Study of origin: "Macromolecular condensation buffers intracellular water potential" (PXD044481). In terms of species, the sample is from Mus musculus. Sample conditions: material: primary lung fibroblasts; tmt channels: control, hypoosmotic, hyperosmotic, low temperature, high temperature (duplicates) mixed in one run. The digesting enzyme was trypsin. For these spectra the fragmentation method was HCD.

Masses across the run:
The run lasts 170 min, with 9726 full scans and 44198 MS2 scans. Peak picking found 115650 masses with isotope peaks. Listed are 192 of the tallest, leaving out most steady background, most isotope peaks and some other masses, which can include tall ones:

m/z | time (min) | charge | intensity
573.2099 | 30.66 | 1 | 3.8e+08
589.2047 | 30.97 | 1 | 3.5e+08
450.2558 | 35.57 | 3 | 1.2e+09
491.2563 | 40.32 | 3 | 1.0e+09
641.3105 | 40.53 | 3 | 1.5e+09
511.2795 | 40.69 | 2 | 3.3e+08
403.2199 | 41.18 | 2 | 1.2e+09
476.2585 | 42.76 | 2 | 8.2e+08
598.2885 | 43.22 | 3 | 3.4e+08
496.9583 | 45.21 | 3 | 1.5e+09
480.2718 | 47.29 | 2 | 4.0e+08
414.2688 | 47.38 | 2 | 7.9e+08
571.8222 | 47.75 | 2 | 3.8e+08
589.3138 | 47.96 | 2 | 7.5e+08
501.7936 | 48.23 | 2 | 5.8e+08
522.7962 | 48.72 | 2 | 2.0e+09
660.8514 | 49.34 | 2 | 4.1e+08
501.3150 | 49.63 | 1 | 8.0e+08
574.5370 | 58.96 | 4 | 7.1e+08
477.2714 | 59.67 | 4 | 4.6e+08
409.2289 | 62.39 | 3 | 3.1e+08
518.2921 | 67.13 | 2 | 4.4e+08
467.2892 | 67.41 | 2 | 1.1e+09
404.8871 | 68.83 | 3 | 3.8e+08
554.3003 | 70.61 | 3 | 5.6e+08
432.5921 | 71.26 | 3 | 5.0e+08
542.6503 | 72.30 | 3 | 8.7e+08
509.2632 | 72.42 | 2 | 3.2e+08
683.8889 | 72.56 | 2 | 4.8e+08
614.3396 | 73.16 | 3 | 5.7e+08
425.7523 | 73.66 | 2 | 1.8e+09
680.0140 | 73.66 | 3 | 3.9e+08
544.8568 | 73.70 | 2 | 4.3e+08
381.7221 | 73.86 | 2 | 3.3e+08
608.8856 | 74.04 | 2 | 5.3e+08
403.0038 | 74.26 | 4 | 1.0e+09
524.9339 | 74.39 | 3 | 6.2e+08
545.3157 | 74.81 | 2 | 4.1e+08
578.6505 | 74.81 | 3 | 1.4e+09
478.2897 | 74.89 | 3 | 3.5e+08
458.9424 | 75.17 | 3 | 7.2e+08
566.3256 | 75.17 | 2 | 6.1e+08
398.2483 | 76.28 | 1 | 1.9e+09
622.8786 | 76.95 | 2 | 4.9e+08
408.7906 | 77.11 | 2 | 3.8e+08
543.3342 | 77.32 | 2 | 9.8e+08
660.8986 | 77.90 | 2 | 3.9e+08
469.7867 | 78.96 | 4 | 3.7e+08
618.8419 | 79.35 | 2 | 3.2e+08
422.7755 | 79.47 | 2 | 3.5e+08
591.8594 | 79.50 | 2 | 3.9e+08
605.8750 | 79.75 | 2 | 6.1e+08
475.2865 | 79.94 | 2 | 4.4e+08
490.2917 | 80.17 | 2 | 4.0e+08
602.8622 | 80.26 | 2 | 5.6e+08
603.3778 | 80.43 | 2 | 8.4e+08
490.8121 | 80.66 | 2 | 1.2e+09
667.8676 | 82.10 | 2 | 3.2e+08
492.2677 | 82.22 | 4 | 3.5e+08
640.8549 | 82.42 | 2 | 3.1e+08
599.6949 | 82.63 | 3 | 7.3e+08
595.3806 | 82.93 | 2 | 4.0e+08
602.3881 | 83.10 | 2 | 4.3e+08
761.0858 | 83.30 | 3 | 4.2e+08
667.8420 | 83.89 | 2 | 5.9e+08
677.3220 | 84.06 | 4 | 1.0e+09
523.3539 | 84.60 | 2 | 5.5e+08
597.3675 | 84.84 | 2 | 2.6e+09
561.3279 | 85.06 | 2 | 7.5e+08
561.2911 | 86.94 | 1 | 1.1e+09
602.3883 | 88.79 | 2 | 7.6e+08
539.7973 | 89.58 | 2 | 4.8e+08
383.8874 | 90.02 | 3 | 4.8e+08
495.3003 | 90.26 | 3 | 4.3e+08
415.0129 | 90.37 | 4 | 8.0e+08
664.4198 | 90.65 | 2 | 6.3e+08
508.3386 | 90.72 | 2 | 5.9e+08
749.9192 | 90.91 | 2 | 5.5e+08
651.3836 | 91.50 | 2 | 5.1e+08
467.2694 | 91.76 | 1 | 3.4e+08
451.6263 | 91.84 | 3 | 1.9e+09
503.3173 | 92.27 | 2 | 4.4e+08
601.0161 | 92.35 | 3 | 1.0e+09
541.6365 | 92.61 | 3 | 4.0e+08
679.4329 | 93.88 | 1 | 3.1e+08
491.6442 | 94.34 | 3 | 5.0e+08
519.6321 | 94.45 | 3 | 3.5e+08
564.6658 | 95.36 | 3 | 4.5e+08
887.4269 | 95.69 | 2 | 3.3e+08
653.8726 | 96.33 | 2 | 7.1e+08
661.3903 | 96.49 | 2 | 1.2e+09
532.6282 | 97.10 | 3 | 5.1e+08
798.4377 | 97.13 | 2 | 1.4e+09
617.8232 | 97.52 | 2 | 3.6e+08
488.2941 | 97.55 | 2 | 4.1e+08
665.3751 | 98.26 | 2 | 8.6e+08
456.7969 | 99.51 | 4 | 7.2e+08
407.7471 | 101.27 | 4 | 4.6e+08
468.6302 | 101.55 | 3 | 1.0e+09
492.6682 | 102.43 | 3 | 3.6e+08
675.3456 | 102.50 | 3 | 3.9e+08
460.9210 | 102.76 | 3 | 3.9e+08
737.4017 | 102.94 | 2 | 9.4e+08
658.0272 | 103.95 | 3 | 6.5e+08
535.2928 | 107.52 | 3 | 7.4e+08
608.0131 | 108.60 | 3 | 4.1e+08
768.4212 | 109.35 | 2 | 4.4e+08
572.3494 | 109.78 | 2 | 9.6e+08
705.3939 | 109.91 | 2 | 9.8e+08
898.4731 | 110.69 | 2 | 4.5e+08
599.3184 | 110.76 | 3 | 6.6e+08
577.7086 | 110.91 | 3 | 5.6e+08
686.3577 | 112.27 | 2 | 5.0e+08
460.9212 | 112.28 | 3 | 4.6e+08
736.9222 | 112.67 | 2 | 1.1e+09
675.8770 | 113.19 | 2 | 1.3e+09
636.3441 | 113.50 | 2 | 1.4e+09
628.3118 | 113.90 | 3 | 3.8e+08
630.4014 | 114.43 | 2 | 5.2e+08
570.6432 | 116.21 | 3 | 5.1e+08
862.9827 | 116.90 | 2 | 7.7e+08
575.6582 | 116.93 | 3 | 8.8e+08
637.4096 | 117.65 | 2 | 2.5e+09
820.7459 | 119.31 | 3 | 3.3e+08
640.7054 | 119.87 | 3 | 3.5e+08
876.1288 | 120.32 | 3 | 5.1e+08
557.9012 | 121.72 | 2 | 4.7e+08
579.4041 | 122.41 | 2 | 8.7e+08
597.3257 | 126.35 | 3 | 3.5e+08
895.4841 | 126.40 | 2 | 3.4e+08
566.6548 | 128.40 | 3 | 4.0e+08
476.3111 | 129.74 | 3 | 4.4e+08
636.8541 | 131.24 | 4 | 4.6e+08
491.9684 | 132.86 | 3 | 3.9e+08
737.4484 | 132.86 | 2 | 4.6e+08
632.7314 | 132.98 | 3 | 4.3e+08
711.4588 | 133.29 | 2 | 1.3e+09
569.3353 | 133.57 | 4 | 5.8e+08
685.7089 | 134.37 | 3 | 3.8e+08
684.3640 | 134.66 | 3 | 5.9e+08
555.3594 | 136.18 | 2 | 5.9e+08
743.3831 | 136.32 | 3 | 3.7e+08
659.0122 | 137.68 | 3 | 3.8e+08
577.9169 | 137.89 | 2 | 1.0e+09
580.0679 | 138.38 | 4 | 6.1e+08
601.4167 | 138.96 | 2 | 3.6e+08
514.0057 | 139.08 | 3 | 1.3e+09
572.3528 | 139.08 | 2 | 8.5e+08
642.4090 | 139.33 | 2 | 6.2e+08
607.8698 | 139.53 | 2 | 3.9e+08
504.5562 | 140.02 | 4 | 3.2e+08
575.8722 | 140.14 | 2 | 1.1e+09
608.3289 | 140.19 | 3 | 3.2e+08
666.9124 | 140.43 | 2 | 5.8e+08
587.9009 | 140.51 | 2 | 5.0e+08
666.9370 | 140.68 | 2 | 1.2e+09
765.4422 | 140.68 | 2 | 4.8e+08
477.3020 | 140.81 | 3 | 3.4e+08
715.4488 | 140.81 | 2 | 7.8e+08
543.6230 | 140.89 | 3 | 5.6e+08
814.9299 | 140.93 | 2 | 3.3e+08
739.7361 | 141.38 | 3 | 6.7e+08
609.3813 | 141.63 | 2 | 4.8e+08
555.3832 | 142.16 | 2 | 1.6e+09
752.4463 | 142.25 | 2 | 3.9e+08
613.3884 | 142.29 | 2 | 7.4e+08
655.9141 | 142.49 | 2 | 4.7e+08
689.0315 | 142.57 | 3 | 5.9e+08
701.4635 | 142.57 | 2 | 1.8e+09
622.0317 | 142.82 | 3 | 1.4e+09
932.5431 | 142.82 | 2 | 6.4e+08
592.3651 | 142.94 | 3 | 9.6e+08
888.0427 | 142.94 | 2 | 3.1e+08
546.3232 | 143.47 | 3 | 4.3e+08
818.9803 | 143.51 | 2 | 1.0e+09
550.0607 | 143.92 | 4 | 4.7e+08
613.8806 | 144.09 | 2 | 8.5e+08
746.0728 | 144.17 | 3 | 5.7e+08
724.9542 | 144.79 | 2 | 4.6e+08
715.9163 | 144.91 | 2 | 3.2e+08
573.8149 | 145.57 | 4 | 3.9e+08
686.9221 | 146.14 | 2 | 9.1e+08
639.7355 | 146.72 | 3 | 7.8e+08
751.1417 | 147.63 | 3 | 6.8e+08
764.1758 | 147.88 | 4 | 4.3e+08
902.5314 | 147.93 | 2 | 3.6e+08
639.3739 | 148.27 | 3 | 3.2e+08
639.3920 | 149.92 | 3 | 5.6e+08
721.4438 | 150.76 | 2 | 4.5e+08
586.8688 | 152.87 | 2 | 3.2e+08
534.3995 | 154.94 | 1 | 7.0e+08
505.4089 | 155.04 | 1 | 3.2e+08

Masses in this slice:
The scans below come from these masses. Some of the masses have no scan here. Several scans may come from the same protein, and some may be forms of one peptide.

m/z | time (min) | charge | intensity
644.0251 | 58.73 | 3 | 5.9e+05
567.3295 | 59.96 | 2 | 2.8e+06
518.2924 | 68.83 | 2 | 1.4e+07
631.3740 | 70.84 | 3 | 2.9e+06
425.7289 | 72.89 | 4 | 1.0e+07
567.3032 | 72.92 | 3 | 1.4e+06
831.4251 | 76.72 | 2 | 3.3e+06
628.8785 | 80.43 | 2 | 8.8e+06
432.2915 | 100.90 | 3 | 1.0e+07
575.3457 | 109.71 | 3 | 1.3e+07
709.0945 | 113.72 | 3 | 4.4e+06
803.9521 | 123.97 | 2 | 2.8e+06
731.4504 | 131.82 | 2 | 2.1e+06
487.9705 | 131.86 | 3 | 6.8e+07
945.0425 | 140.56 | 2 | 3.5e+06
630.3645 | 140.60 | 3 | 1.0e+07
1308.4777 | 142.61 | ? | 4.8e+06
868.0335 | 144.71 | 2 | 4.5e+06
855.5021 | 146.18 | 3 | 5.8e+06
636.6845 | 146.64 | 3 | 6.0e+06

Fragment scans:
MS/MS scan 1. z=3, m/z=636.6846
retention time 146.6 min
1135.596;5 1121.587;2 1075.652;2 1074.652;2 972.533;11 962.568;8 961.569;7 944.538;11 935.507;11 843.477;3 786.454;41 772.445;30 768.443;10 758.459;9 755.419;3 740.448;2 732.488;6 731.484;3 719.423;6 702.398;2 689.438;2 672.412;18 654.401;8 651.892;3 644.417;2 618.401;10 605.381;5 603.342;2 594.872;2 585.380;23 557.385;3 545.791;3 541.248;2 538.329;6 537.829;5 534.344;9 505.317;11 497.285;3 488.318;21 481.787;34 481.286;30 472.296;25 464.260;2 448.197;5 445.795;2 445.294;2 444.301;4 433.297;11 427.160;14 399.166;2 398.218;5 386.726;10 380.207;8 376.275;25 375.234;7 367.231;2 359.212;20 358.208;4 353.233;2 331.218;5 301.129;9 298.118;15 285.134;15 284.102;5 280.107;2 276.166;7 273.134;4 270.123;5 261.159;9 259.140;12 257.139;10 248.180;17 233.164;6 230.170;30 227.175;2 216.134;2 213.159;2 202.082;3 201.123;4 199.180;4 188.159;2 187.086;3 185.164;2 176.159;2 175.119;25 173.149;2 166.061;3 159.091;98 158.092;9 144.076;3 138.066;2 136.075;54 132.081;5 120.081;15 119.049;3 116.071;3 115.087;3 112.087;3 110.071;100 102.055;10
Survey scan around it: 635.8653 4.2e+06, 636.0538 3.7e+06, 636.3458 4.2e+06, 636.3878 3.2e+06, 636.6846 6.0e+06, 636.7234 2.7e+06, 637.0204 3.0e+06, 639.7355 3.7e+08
Peak identities:
mz,ion
175.119,y1
276.166,y2
375.234,y3
488.318,y4
772.445,y6
386.726,y6++
935.507,y7
1121.587,y8
359.212,b1
472.296,b2
585.380,b3
672.412,b4
786.454,b5
972.533,b6
1135.596,b7
158.092,y1-NH3
259.140,y2-NH3
358.208,y3-NH3
755.419,y6-NH3
654.401,b4-H2O
768.443,b5-H2O
331.218,a1
444.301,a2
557.385,a3
644.417,a4
758.459,a5
944.538,a6
185.164,LV-CO internal
199.180,LL-CO internal
201.123,LS internal
202.082,SN internal
213.159,LV internal
227.175,LL internal
233.164,FL-CO internal
257.139,HF-CO internal
261.159,FL internal
273.134,NW-CO internal
285.134,HF internal
301.129,NW internal
398.218,HFL internal
448.197,YHF internal
497.285,HFLV internal
102.055,immonium E
110.071,immonium H
112.087,immonium R-NH3
120.081,immonium F
136.075,immonium Y
159.091,immonium W
230.170,cleaved tag
Candidate sequences:
  [TMT6plex]-ELLSNWYHFLVTR isolated at M+1, probability 99%
Protein: Nuclear pore complex protein Nup85 (Nup85, Q8R480)

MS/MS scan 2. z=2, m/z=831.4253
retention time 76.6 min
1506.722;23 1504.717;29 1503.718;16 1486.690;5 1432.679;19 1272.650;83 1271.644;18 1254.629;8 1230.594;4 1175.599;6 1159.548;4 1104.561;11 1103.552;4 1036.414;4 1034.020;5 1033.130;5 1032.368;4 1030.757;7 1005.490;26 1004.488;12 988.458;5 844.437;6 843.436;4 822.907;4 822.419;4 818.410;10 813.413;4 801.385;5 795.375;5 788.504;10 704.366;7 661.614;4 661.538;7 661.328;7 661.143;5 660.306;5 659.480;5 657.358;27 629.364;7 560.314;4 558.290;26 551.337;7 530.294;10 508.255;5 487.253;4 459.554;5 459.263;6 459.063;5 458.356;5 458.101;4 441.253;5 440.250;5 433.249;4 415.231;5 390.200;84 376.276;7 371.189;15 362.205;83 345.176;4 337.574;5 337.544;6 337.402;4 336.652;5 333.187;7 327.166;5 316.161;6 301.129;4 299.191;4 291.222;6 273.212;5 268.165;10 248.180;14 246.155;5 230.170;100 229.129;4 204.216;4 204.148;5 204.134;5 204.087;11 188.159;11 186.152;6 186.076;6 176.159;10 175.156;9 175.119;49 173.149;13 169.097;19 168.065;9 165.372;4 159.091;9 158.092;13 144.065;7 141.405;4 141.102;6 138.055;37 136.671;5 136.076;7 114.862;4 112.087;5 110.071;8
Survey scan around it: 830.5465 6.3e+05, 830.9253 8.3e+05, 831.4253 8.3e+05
Peak identities:
mz,ion
175.119,y1
246.155,y2
333.187,y3
560.314,y6
704.366,y8
818.410,y9
1004.488,y10
1103.552,y11
1271.644,y13
390.200,b1
487.253,b2
558.290,b3
657.358,b4
843.436,b5
158.092,y1-NH3
229.129,y2-NH3
316.161,y3-NH3
415.231,y4-NH3
801.385,y9-NH3
1254.629,y13-NH3
362.205,a1
530.294,a3
629.364,a4
268.165,PAV internal
112.087,immonium R-NH3
159.091,immonium W
230.170,cleaved tag
844.437,b5 13C
1005.490,y10 13C
1104.561,y11 13C
1272.650,y13 13C
Candidate sequences:
  [TMT6plex]-C[Carbamidomethyl]PAVWNGSGAVSAR isolated at M+1, probability 99%
Protein: Syntaxin-binding protein 3 (Stxbp3, Q60770)

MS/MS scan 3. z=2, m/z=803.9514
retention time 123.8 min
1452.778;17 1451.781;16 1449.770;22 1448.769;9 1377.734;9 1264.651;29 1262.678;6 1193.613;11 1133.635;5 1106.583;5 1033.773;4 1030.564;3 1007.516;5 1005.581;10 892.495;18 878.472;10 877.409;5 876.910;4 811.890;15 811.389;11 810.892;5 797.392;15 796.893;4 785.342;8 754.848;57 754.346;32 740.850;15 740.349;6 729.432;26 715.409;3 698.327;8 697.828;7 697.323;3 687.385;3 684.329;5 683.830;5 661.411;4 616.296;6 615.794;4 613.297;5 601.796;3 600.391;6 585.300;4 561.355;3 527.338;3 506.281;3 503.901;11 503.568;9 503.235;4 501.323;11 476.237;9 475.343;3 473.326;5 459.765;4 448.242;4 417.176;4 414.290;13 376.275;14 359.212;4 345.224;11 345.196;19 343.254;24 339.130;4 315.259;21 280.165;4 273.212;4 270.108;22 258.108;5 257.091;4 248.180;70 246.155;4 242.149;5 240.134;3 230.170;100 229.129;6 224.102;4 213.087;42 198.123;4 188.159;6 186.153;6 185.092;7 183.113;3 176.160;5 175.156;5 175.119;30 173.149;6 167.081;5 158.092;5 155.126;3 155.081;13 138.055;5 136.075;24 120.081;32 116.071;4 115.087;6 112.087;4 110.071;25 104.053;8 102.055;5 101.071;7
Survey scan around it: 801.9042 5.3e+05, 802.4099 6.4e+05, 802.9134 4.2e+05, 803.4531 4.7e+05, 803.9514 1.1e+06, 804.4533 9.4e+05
Peak identities:
mz,ion
175.119,y1
246.155,y2
345.224,y3
715.409,y6
878.472,y7
1007.516,y8
1106.583,y9
1193.613,y10
1264.651,y11
343.254,b1
414.290,b2
501.323,b3
600.391,b4
729.432,b5
892.495,b6
1005.581,b7
1133.635,b8
1262.678,b9
158.092,y1-NH3
229.129,y2-NH3
585.300,y5-NH3
315.259,a1
473.326,a3
101.071,immonium Q
102.055,immonium E
112.087,immonium R-NH3
136.075,immonium Y
230.170,cleaved tag
Candidate sequences:
  [TMT6plex]-IASVEYLQEVAR, probability 99%
Protein: E3 ubiquitin-protein ligase RNF213 (Rnf213, E9Q555)

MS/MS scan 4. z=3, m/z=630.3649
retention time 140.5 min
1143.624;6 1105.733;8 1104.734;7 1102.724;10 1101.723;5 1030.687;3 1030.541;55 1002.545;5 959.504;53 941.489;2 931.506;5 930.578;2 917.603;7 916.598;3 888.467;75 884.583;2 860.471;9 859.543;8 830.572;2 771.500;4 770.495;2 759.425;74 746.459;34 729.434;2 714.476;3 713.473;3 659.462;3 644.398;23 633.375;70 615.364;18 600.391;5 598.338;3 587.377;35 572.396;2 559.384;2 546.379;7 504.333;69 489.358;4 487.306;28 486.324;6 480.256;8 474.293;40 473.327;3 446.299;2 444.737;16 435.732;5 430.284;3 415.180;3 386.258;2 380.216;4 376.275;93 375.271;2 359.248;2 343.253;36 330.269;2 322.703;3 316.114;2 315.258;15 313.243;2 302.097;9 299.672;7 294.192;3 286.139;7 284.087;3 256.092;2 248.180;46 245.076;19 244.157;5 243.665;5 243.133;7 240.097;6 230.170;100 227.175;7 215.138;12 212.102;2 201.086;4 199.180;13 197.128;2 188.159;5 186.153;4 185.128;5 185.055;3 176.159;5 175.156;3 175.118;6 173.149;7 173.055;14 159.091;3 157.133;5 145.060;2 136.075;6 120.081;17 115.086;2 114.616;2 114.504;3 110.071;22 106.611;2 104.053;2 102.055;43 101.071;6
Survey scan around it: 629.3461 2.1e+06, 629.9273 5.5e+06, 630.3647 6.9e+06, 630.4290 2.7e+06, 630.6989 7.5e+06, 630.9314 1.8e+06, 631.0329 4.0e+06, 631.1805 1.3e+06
Peak identities:
mz,ion
376.275,y1
504.333,y2
633.375,y3
746.459,y4
859.543,y5
930.578,y6
343.253,b1
474.293,b2
587.377,b3
644.398,b4
759.425,b5
888.467,b6
959.504,b7
1030.541,b8
1143.624,b9
359.248,y1-NH3
486.324,y2-H2O
487.306,y2-NH3
244.157,y2-NH3++
615.364,y3-H2O
729.434,y4-NH3
941.489,b7-H2O
315.258,a1
446.299,a2
559.384,a3
860.471,a6
931.506,a7
1002.545,a8
145.060,GD-CO internal
157.133,AL-CO internal
173.055,GD internal
185.128,AL internal
199.180,LL-CO internal
201.086,EA internal
215.138,LE-CO internal
227.175,LL internal
243.133,LE internal
245.076,DE internal
284.087,GDE-H2O internal
286.139,LGD internal
302.097,GDE internal
316.114,DEA internal
415.180,LGDE internal
101.071,immonium Q
102.055,immonium E
104.053,immonium M
230.170,cleaved tag
Candidate sequences:
  [TMT6plex]-IMLGDEAALLEQK[TMT6plex], probability 99%
Protein: Nuclear pore complex protein Nup85 (Nup85, Q8R480)

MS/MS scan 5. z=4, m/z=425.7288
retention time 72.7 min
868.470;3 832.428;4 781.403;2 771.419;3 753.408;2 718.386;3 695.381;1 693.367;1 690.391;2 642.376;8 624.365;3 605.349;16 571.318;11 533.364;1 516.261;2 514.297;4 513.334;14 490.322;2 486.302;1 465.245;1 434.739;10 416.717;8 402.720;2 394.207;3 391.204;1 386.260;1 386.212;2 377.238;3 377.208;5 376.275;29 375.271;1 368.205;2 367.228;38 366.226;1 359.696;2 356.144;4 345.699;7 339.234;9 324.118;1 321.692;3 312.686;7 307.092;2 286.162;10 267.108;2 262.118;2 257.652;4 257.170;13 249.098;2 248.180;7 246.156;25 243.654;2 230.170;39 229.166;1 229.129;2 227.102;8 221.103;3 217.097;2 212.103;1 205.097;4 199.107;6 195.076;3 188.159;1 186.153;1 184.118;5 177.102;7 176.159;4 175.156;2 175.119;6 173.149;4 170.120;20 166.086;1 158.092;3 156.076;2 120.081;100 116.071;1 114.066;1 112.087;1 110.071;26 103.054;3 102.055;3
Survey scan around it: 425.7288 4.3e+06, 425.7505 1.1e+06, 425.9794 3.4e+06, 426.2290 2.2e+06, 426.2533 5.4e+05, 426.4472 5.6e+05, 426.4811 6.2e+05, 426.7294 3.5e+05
Peak identities:
mz,ion
376.275,y1
513.334,y2
257.170,y2++
642.376,y3
321.692,y3++
771.419,y4
386.212,y4++
868.470,y5
434.739,y5++
367.228,b1
184.118,b1++
514.297,b2
257.652,b2++
571.318,b3
286.162,b3++
718.386,b4
359.696,b4++
832.428,b5
416.717,b5++
465.245,b6++
624.365,y3-H2O
312.686,y3-H2O++
753.408,y4-H2O
377.208,y4-H2O++
339.234,a1
486.302,a2
690.391,a4
177.102,FG-CO internal
199.107,PE-CO internal
205.097,FG internal
212.103,NP internal
227.102,PE internal
249.098,EH-H2O internal
262.118,FN internal
267.108,EH internal
356.144,PEE internal
102.055,immonium E
110.071,immonium H
120.081,immonium F
230.170,cleaved tag
Candidate sequences:
  [TMT6plex]-HFGFNPEEHK[TMT6plex], probability 99%
Protein: E3 ubiquitin-protein ligase RNF213 (Rnf213, E9Q555)

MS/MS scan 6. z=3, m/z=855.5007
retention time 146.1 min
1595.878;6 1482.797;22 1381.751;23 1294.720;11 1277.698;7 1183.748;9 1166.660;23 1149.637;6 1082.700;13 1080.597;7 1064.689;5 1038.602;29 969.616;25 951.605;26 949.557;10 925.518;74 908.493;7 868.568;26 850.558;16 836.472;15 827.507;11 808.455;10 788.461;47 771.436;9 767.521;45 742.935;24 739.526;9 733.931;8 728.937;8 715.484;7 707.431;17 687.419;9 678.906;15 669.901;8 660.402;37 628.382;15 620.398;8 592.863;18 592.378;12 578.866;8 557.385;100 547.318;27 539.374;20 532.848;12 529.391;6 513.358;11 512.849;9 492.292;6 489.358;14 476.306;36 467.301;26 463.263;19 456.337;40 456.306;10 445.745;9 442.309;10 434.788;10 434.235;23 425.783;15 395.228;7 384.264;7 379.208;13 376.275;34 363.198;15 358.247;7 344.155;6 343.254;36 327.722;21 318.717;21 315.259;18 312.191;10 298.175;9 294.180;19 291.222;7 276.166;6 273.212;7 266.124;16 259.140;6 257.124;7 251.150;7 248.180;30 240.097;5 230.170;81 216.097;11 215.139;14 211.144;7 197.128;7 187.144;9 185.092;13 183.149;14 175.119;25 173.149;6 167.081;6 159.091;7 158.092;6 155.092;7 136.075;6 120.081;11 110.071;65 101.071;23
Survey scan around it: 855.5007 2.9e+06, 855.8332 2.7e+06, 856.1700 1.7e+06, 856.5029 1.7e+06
Peak identities:
mz,ion
175.119,y1
276.166,y2
363.198,y3
434.235,y4
547.318,y5
660.402,y6
788.461,y7
925.518,y8
463.263,y8++
1038.602,y9
1166.660,y10
1294.720,y11
1381.751,y12
1482.797,y13
1595.878,y14
343.254,b1
456.337,b2
557.385,b3
767.521,b5
868.568,b6
969.616,b7
1082.700,b8
1183.748,b9
158.092,y1-NH3
259.140,y2-NH3
771.436,y7-NH3
908.493,y8-NH3
1149.637,y10-NH3
1277.698,y11-NH3
539.374,b3-H2O
850.558,b6-H2O
951.605,b7-H2O
1064.689,b8-H2O
315.259,a1
529.391,a3
739.526,a5
183.149,PI-CO internal
187.144,LT-CO internal
197.128,LT-H2O internal
211.144,PI internal
215.139,LT internal
216.097,SQ internal
251.150,IH internal
257.124,QQ internal
266.124,HQ internal
294.180,LTP-H2O internal
312.191,LTP internal
344.155,SQQ internal
379.208,QIH internal
492.292,IHQI internal
101.071,immonium Q
110.071,immonium H
230.170,cleaved tag
Candidate sequences:
  [TMT6plex]-LLTPITTLTSQQIHQILASTR, probability 99%
Protein: Collagen alpha-3(VI) chain (Col6a3, E9PWQ3)

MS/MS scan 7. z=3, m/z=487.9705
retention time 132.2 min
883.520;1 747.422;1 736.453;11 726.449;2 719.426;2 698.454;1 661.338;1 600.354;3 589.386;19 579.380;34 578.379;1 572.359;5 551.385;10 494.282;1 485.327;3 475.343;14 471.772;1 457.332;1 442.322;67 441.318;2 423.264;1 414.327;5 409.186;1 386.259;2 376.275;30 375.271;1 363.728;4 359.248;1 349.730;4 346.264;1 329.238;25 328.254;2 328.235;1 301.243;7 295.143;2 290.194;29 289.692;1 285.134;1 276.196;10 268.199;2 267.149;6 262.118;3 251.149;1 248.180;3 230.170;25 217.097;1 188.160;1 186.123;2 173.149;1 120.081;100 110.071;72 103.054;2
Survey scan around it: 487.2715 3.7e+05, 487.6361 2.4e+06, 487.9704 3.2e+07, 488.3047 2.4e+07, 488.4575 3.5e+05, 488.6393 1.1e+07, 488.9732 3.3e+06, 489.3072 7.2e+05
Peak identities:
mz,ion
376.275,y1
475.343,y2
589.386,y3
736.453,y4
883.520,y5
329.238,b1
442.322,b2
579.380,b3
290.194,b3++
726.449,b4
363.728,b4++
494.282,b6++
359.248,y1-NH3
457.332,y2-H2O
572.359,y3-NH3
719.426,y4-NH3
301.243,a1
414.327,a2
551.385,a3
698.454,a4
251.149,LH internal
262.118,FN internal
267.149,FF-CO internal
285.134,HF internal
295.143,FF internal
409.186,FFN internal
110.071,immonium H
120.081,immonium F
230.170,cleaved tag
Candidate sequences:
  [TMT6plex]-VLHFFNVK[TMT6plex], probability 99%
Protein: SEC24 homolog D, COPII coat complex component (Sec24d, Q6NXL1)

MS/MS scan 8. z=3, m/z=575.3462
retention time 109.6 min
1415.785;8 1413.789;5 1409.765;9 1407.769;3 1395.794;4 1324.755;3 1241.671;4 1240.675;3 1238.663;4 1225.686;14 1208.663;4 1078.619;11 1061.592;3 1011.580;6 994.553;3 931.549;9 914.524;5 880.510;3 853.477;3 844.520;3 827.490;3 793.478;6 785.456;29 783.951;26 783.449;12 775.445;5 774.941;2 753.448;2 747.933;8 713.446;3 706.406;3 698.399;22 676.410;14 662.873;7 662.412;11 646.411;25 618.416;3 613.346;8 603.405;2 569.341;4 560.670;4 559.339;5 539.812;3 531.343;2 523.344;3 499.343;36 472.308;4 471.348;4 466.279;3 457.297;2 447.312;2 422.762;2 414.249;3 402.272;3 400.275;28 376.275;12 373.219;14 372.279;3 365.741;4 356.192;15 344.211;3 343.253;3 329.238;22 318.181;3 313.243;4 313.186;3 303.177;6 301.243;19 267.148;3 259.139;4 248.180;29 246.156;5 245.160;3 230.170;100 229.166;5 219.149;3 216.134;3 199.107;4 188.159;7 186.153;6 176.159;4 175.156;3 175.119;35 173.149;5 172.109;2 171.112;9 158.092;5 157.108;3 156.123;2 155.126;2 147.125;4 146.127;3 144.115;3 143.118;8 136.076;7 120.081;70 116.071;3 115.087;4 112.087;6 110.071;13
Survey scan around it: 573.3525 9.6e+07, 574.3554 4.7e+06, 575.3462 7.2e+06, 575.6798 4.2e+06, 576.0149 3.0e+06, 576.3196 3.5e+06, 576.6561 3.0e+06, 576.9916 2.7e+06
Peak identities:
mz,ion
175.119,y1
373.219,y3
365.741,y4++
844.520,y5
422.762,y5++
931.549,y6
466.279,y6++
1078.619,y7
539.812,y7++
1225.686,y8
613.346,y8++
1324.755,y9
1395.794,y10
698.399,y10++
329.238,b1
400.275,b2
499.343,b3
646.411,b4
793.478,b5
880.510,b6
994.553,b7
676.410,b8++
157.108,y1-H2O
158.092,y1-NH3
259.139,y2-NH3
356.192,y3-NH3
713.446,y4-NH3
827.490,y5-NH3
414.249,y5-NH3++
914.524,y6-NH3
1061.592,y7-NH3
1208.663,y8-NH3
301.243,a1
372.279,a2
471.348,a3
618.416,a4
569.341,p-H2O+++
143.118,AV-CO internal
171.112,AV internal
199.107,PT internal
318.181,AVF internal
472.308,NK[TMT6plex] internal
559.339,SNK[TMT6plex] internal
706.406,FSNK[TMT6plex] internal
112.087,immonium R-NH3
120.081,immonium F
230.170,cleaved tag
Candidate sequences:
  [TMT6plex]-VAVFFSNK[TMT6plex]PTR, probability 99%
Protein: Collagen alpha-3(VI) chain (Col6a3, E9PWQ3)

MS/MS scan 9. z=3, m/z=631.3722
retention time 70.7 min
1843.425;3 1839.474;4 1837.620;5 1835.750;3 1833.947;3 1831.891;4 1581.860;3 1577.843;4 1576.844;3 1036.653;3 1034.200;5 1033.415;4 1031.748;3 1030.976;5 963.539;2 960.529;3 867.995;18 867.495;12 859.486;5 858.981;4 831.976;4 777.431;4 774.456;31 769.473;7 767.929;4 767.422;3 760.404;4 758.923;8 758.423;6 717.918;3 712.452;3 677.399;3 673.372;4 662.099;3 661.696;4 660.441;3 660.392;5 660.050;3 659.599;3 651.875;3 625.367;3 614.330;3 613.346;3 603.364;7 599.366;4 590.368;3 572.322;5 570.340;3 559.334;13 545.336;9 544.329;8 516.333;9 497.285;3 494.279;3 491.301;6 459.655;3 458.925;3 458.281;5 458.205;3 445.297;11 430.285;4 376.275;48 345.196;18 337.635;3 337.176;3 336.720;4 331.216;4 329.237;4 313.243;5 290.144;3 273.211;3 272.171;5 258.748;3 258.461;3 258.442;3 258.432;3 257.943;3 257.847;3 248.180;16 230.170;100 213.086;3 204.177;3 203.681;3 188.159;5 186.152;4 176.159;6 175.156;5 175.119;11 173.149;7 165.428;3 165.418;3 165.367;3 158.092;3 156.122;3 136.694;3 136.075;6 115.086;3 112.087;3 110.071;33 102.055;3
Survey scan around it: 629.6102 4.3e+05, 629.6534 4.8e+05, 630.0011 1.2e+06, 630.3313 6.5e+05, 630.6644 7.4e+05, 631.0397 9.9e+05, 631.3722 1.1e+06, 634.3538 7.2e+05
Peak identities:
mz,ion
376.275,y1
491.301,y2
590.368,y3
677.399,y4
774.456,y5
660.392,y8++
345.196,b1
458.281,b2
572.322,b3
673.372,b4
760.404,b5
559.334,b6++
758.423,b10++
430.285,a2
544.329,a3
625.367,p-NH3+++
230.170,cleaved tag
545.336,a3 13C
758.923,b10++ 13C
Candidate sequences:
  [TMT6plex]-DLNTSK[TMT6plex]PSVDK[TMT6plex] isolated at M+1, probability 99%
Protein: E3 ubiquitin-protein ligase RNF213 (Rnf213, E9Q555)

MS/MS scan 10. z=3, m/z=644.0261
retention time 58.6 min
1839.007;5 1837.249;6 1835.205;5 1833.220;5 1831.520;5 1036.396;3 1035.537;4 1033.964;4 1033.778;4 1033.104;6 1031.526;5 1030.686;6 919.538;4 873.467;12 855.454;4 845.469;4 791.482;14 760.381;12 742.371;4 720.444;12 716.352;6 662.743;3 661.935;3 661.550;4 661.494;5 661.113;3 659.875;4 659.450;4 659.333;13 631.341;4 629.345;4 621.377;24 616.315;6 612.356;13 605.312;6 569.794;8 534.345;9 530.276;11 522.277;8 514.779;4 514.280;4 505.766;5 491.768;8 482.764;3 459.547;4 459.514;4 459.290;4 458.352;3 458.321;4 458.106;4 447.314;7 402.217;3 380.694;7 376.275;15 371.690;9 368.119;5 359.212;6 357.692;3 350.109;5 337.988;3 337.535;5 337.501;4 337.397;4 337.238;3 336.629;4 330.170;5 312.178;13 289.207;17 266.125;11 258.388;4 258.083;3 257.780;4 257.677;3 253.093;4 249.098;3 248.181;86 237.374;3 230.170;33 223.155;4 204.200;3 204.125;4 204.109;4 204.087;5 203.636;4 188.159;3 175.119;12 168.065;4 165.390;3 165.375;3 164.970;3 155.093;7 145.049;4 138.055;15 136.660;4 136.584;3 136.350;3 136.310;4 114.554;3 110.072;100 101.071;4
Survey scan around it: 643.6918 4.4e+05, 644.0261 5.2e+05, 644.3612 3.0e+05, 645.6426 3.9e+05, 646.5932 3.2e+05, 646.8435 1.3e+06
Peak identities:
mz,ion
376.275,y1
447.314,y2
534.345,y3
621.377,y4
720.444,y5
791.482,y6
919.538,y7
359.212,b1
522.277,b2
659.333,b3
330.170,b3++
760.381,b4
380.694,b4++
873.467,b5
505.766,b6++
569.794,b7++
605.312,b8++
742.371,b4-H2O
371.690,b4-H2O++
855.454,b5-H2O
631.341,a3
845.469,a5
101.071,immonium Q
110.072,immonium H
230.170,cleaved tag
Candidate sequences:
  [TMT6plex]-EYHTLHQAVSSAK[TMT6plex] isolated at M+1, probability 99%
Protein: E3 ubiquitin-protein ligase RNF213 (Rnf213, E9Q555)

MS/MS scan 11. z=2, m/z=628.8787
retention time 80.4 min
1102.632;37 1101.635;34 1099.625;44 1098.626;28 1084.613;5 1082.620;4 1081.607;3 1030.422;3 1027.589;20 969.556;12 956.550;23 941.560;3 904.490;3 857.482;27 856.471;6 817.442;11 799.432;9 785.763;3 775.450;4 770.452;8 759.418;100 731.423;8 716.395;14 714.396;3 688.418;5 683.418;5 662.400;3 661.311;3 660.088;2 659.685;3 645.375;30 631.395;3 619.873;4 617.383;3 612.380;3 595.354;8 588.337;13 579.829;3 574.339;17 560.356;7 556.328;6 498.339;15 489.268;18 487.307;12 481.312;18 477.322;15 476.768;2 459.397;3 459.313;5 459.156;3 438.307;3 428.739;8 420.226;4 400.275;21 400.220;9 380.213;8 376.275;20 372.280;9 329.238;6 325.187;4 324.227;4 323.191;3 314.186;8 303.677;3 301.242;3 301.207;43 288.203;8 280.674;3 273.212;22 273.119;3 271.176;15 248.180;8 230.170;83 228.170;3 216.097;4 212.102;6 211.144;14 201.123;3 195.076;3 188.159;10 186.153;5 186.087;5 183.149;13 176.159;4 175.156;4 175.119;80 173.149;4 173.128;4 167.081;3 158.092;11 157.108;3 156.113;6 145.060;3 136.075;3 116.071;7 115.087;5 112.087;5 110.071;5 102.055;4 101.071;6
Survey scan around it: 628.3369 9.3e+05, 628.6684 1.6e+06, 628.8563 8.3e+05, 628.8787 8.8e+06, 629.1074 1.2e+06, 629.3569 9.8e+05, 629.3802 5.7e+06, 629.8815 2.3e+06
Peak identities:
mz,ion
175.119,y1
288.203,y2
498.339,y4
612.380,y5
683.418,y6
770.452,y7
857.482,y8
956.550,y9
301.207,b1
400.275,b2
487.307,b3
574.339,b4
645.375,b5
759.418,b6
856.471,b7
969.556,b8
157.108,y1-H2O
158.092,y1-NH3
271.176,y2-NH3
481.312,y4-NH3
595.354,y5-NH3
556.328,b4-H2O
273.212,a1
372.280,a2
459.313,a3
617.383,a5
731.423,a6
941.560,a8
619.873,p-H2O++
183.149,PL-CO internal
186.087,AN internal
211.144,PL internal
212.102,NP internal
273.119,SAN internal
324.227,PLL internal
325.187,NPL internal
112.087,immonium R-NH3
230.170,cleaved tag
Candidate sequences:
  [TMT6plex]-AVSSANPLLR, probability 99%
Protein: Partitioning defective 6 homolog gamma (Pard6g, Q9JK84)

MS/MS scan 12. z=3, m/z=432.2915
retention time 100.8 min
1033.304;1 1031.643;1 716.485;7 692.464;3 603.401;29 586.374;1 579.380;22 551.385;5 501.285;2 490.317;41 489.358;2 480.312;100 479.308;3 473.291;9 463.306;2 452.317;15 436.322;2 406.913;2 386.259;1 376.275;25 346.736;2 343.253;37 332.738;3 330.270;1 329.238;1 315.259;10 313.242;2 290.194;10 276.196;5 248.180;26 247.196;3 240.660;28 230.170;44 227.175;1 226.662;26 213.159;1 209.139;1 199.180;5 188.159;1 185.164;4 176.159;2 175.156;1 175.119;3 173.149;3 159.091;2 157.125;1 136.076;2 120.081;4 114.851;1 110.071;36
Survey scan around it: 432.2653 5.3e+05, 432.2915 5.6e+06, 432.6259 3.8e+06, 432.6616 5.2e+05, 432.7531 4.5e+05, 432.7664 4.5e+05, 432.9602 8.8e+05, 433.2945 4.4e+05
Peak identities:
mz,ion
376.275,y1
490.317,y2
603.401,y3
716.485,y4
343.253,b1
480.312,b2
240.660,b2++
579.380,b3
290.194,b3++
692.464,b4
346.736,b4++
473.291,y2-NH3
586.374,y3-NH3
315.259,a1
452.317,a2
551.385,a3
185.164,VL-CO internal
199.180,LL-CO internal
213.159,VL internal
227.175,LL internal
110.071,immonium H
230.170,cleaved tag
Candidate sequences:
  [TMT6plex]-LHVLLNK[TMT6plex], probability 99%
Protein: E3 ubiquitin-protein ligase RNF213 (Rnf213, E9Q555)

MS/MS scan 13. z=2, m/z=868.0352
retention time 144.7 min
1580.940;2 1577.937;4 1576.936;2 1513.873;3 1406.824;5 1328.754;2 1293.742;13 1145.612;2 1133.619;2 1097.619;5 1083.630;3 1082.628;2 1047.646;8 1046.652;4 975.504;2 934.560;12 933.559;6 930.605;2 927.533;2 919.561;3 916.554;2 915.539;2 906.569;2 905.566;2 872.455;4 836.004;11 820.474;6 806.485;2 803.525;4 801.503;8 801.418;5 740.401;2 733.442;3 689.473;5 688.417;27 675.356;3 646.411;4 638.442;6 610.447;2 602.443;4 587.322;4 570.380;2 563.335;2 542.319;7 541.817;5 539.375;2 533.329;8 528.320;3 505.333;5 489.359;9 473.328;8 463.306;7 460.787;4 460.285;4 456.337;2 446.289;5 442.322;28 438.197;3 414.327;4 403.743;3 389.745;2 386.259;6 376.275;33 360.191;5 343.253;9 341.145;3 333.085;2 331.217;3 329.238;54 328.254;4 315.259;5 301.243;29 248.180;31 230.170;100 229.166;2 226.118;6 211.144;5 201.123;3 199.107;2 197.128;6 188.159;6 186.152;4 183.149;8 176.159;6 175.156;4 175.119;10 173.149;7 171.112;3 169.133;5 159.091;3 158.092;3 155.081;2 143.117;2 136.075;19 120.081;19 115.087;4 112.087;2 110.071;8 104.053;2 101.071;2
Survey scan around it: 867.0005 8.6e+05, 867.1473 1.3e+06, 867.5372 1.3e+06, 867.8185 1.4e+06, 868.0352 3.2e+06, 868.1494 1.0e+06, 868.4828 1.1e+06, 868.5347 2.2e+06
Peak identities:
mz,ion
376.275,y1
489.359,y2
602.443,y3
689.473,y4
803.525,y5
934.560,y6
1097.619,y7
1293.742,y9
1406.824,y10
329.238,b1
442.322,b2
539.375,b3
638.442,b4
801.503,b5
1133.619,b8
916.554,y6-H2O
301.243,a1
414.327,a2
610.447,a4
360.191,PVY internal
104.053,immonium M
136.075,immonium Y
230.170,cleaved tag
Candidate sequences:
  [TMT6plex]-VLPVYMNSLLK[TMT6plex], probability 99%
Protein: SEC24 homolog D, COPII coat complex component (Sec24d, Q6NXL1)

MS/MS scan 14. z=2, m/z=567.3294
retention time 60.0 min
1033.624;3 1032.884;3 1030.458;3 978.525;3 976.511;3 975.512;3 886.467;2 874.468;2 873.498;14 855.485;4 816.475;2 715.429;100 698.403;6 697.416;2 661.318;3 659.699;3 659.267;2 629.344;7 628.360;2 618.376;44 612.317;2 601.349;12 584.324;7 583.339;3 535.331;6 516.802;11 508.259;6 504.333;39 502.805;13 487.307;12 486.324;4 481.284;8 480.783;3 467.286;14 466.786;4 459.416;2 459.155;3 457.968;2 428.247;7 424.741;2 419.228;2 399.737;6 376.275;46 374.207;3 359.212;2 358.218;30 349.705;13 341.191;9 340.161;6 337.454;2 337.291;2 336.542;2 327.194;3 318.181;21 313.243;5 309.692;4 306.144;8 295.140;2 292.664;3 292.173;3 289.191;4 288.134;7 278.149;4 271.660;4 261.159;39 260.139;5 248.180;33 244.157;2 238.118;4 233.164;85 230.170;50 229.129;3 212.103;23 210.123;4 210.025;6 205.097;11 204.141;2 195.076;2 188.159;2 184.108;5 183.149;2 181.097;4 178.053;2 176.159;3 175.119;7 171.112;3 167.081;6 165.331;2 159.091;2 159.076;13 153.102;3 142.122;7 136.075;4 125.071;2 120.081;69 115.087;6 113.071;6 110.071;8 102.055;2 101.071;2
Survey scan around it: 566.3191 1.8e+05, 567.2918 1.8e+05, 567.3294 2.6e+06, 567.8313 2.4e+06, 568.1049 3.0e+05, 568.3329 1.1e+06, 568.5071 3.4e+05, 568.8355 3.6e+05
Peak identities:
mz,ion
376.275,y1
504.333,y2
618.376,y3
715.429,y4
358.218,y4++
816.475,y5
873.498,y6
261.159,b2
318.181,b3
419.228,b4
486.324,y2-H2O
487.307,y2-NH3
601.349,y3-NH3
697.416,y4-H2O
698.403,y4-NH3
349.705,y4-NH3++
399.737,y5-H2O++
855.485,y6-H2O
428.247,y6-H2O++
612.317,b6-H2O
233.164,a2
159.076,GT internal
184.108,PN-CO internal
205.097,FG internal
212.103,PN internal
288.134,FGT-H2O internal
306.144,FGT internal
340.161,PNQ internal
101.071,immonium Q
120.081,immonium F
230.170,cleaved tag
Candidate sequences:
  LFGTPNQK[TMT6plex], probability 99%
Protein: Epidermal growth factor receptor (Egfr, Q01279)

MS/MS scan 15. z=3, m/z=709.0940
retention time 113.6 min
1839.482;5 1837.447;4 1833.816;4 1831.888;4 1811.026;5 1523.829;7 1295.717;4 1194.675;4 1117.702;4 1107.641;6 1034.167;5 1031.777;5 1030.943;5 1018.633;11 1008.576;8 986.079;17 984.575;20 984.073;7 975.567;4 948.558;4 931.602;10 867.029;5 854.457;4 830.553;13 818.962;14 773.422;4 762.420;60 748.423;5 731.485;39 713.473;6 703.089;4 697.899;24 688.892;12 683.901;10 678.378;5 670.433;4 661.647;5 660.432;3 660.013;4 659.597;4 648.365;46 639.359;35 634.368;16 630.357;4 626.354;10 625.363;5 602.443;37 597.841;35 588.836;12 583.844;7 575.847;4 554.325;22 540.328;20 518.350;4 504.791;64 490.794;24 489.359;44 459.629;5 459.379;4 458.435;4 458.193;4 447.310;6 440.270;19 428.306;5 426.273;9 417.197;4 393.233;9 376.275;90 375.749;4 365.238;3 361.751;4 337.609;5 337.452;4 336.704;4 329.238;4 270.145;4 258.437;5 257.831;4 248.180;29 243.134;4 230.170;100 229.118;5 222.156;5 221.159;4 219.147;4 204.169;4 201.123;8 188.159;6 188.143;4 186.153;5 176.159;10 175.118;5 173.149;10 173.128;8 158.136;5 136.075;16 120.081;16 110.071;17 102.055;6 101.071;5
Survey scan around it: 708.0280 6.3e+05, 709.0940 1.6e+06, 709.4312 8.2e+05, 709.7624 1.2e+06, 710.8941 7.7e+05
Peak identities:
mz,ion
376.275,y1
489.359,y2
602.443,y3
731.485,y4
830.553,y5
931.602,y6
1018.633,y7
1117.702,y8
867.029,y11++
393.233,b1
375.749,b2++
440.270,b3++
1008.576,b4
504.791,b4++
1107.641,b5
554.325,b5++
1194.675,b6
597.841,b6++
1295.717,b7
648.365,b7++
697.899,b8++
1523.829,b9
762.420,b9++
818.962,b10++
713.473,y4-H2O
588.836,b6-H2O++
639.359,b7-H2O++
688.892,b8-H2O++
365.238,a1
703.089,p-H2O+++
173.128,TV-CO internal
201.123,TV internal
229.118,EV internal
243.134,EL internal
417.197,EVST internal
102.055,immonium E
136.075,immonium Y
230.170,cleaved tag
Candidate sequences:
  [TMT6plex]-YK[TMT6plex]EEVSTVELIK[TMT6plex], probability 99%
Protein: E3 ubiquitin-protein ligase RNF213 (Rnf213, E9Q555)

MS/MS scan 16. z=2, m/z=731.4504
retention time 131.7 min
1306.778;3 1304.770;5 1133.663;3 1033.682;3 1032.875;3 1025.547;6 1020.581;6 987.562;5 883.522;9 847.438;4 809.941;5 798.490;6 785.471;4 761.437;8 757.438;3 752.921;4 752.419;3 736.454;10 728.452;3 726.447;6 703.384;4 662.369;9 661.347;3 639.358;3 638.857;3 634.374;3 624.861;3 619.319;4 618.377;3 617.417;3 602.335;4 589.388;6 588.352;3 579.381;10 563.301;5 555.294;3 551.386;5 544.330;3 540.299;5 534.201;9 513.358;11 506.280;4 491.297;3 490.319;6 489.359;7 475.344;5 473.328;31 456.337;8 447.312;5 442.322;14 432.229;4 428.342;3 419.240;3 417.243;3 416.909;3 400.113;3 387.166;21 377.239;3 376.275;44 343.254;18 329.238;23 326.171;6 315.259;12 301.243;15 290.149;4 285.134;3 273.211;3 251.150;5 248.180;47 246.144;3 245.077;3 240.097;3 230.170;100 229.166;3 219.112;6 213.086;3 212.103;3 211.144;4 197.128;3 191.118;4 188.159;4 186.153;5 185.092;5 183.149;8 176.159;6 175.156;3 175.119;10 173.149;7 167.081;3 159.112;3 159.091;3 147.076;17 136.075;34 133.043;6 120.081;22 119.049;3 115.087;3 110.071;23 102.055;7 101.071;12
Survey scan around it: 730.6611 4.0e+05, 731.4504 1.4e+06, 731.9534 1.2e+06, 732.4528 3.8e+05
The same neutral mass as scan 7, at another charge. The peaks in common include scan 7's b2, b3, b4, y1, y2, y3, y4 and y5.
Peak identities:
mz,ion
376.275,y1
475.344,y2
589.388,y3
736.454,y4
883.522,y5
1020.581,y6
1133.663,y7
329.238,b1
442.322,b2
579.381,b3
726.447,b4
987.562,b6
301.243,a1
551.386,a3
110.071,immonium H
120.081,immonium F
230.170,cleaved tag
Candidate sequences:
  [TMT6plex]-VLHFFNVK[TMT6plex], probability 99%
Protein: SEC24 homolog D, COPII coat complex component (Sec24d, Q6NXL1)

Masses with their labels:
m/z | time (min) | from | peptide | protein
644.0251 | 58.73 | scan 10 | [TMT6plex]-EYHTLHQAVSSAK[TMT6plex] isolated at M+1 | Rnf213
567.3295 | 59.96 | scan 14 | LFGTPNQK[TMT6plex] | Egfr
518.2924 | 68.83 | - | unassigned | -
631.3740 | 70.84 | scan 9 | [TMT6plex]-DLNTSK[TMT6plex]PSVDK[TMT6plex] isolated at M+1 | Rnf213
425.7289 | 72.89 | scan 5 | [TMT6plex]-HFGFNPEEHK[TMT6plex] | Rnf213
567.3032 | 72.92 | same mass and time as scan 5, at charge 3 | [TMT6plex]-HFGFNPEEHK[TMT6plex] | Rnf213
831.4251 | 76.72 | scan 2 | [TMT6plex]-C[Carbamidomethyl]PAVWNGSGAVSAR isolated at M+1 | Stxbp3
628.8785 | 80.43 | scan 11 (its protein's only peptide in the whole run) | [TMT6plex]-AVSSANPLLR | Pard6g (rests on one peptide)
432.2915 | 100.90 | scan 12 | [TMT6plex]-LHVLLNK[TMT6plex] | Rnf213
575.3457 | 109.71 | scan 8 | [TMT6plex]-VAVFFSNK[TMT6plex]PTR | Col6a3
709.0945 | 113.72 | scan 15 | [TMT6plex]-YK[TMT6plex]EEVSTVELIK[TMT6plex] | Rnf213
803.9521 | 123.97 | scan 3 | [TMT6plex]-IASVEYLQEVAR | Rnf213
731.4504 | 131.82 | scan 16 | [TMT6plex]-VLHFFNVK[TMT6plex] | Sec24d
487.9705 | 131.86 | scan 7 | [TMT6plex]-VLHFFNVK[TMT6plex] | Sec24d
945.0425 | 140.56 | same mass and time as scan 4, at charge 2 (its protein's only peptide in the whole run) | [TMT6plex]-IMLGDEAALLEQK[TMT6plex] | Nup85 (rests on one peptide)
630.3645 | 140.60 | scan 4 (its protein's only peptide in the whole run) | [TMT6plex]-IMLGDEAALLEQK[TMT6plex] | Nup85 (rests on one peptide)
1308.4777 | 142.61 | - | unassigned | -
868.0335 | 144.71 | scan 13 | [TMT6plex]-VLPVYMNSLLK[TMT6plex] | Sec24d
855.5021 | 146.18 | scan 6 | [TMT6plex]-LLTPITTLTSQQIHQILASTR | Col6a3
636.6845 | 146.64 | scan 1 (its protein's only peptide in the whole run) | [TMT6plex]-ELLSNWYHFLVTR isolated at M+1 | Nup85 (rests on one peptide)

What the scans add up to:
- Scans 1 and 4: 2 peptides of Nuclear pore complex protein Nup85 (Nup85, Q8R480). These scans cover residues 286-311 of its 656 residues.
- Scans 3, 5, 9, 10, 12 and 15: 6 peptides of E3 ubiquitin-protein ligase RNF213 (Rnf213, E9Q555). These scans cover residues 192-202, 359-368, 1308-1320, 2969-2980, 3531-3537 and 4169-4180 of its 5148 residues.
- Scans 6 and 8: 2 peptides of Collagen alpha-3(VI) chain (Col6a3, E9PWQ3). These scans cover residues 1401-1421 and 2508-2518 of its 3284 residues.
- Scans 7, 13 and 16: 2 peptides of SEC24 homolog D, COPII coat complex component (Sec24d, Q6NXL1). These scans cover residues 493-500 and 841-851 of its 1032 residues.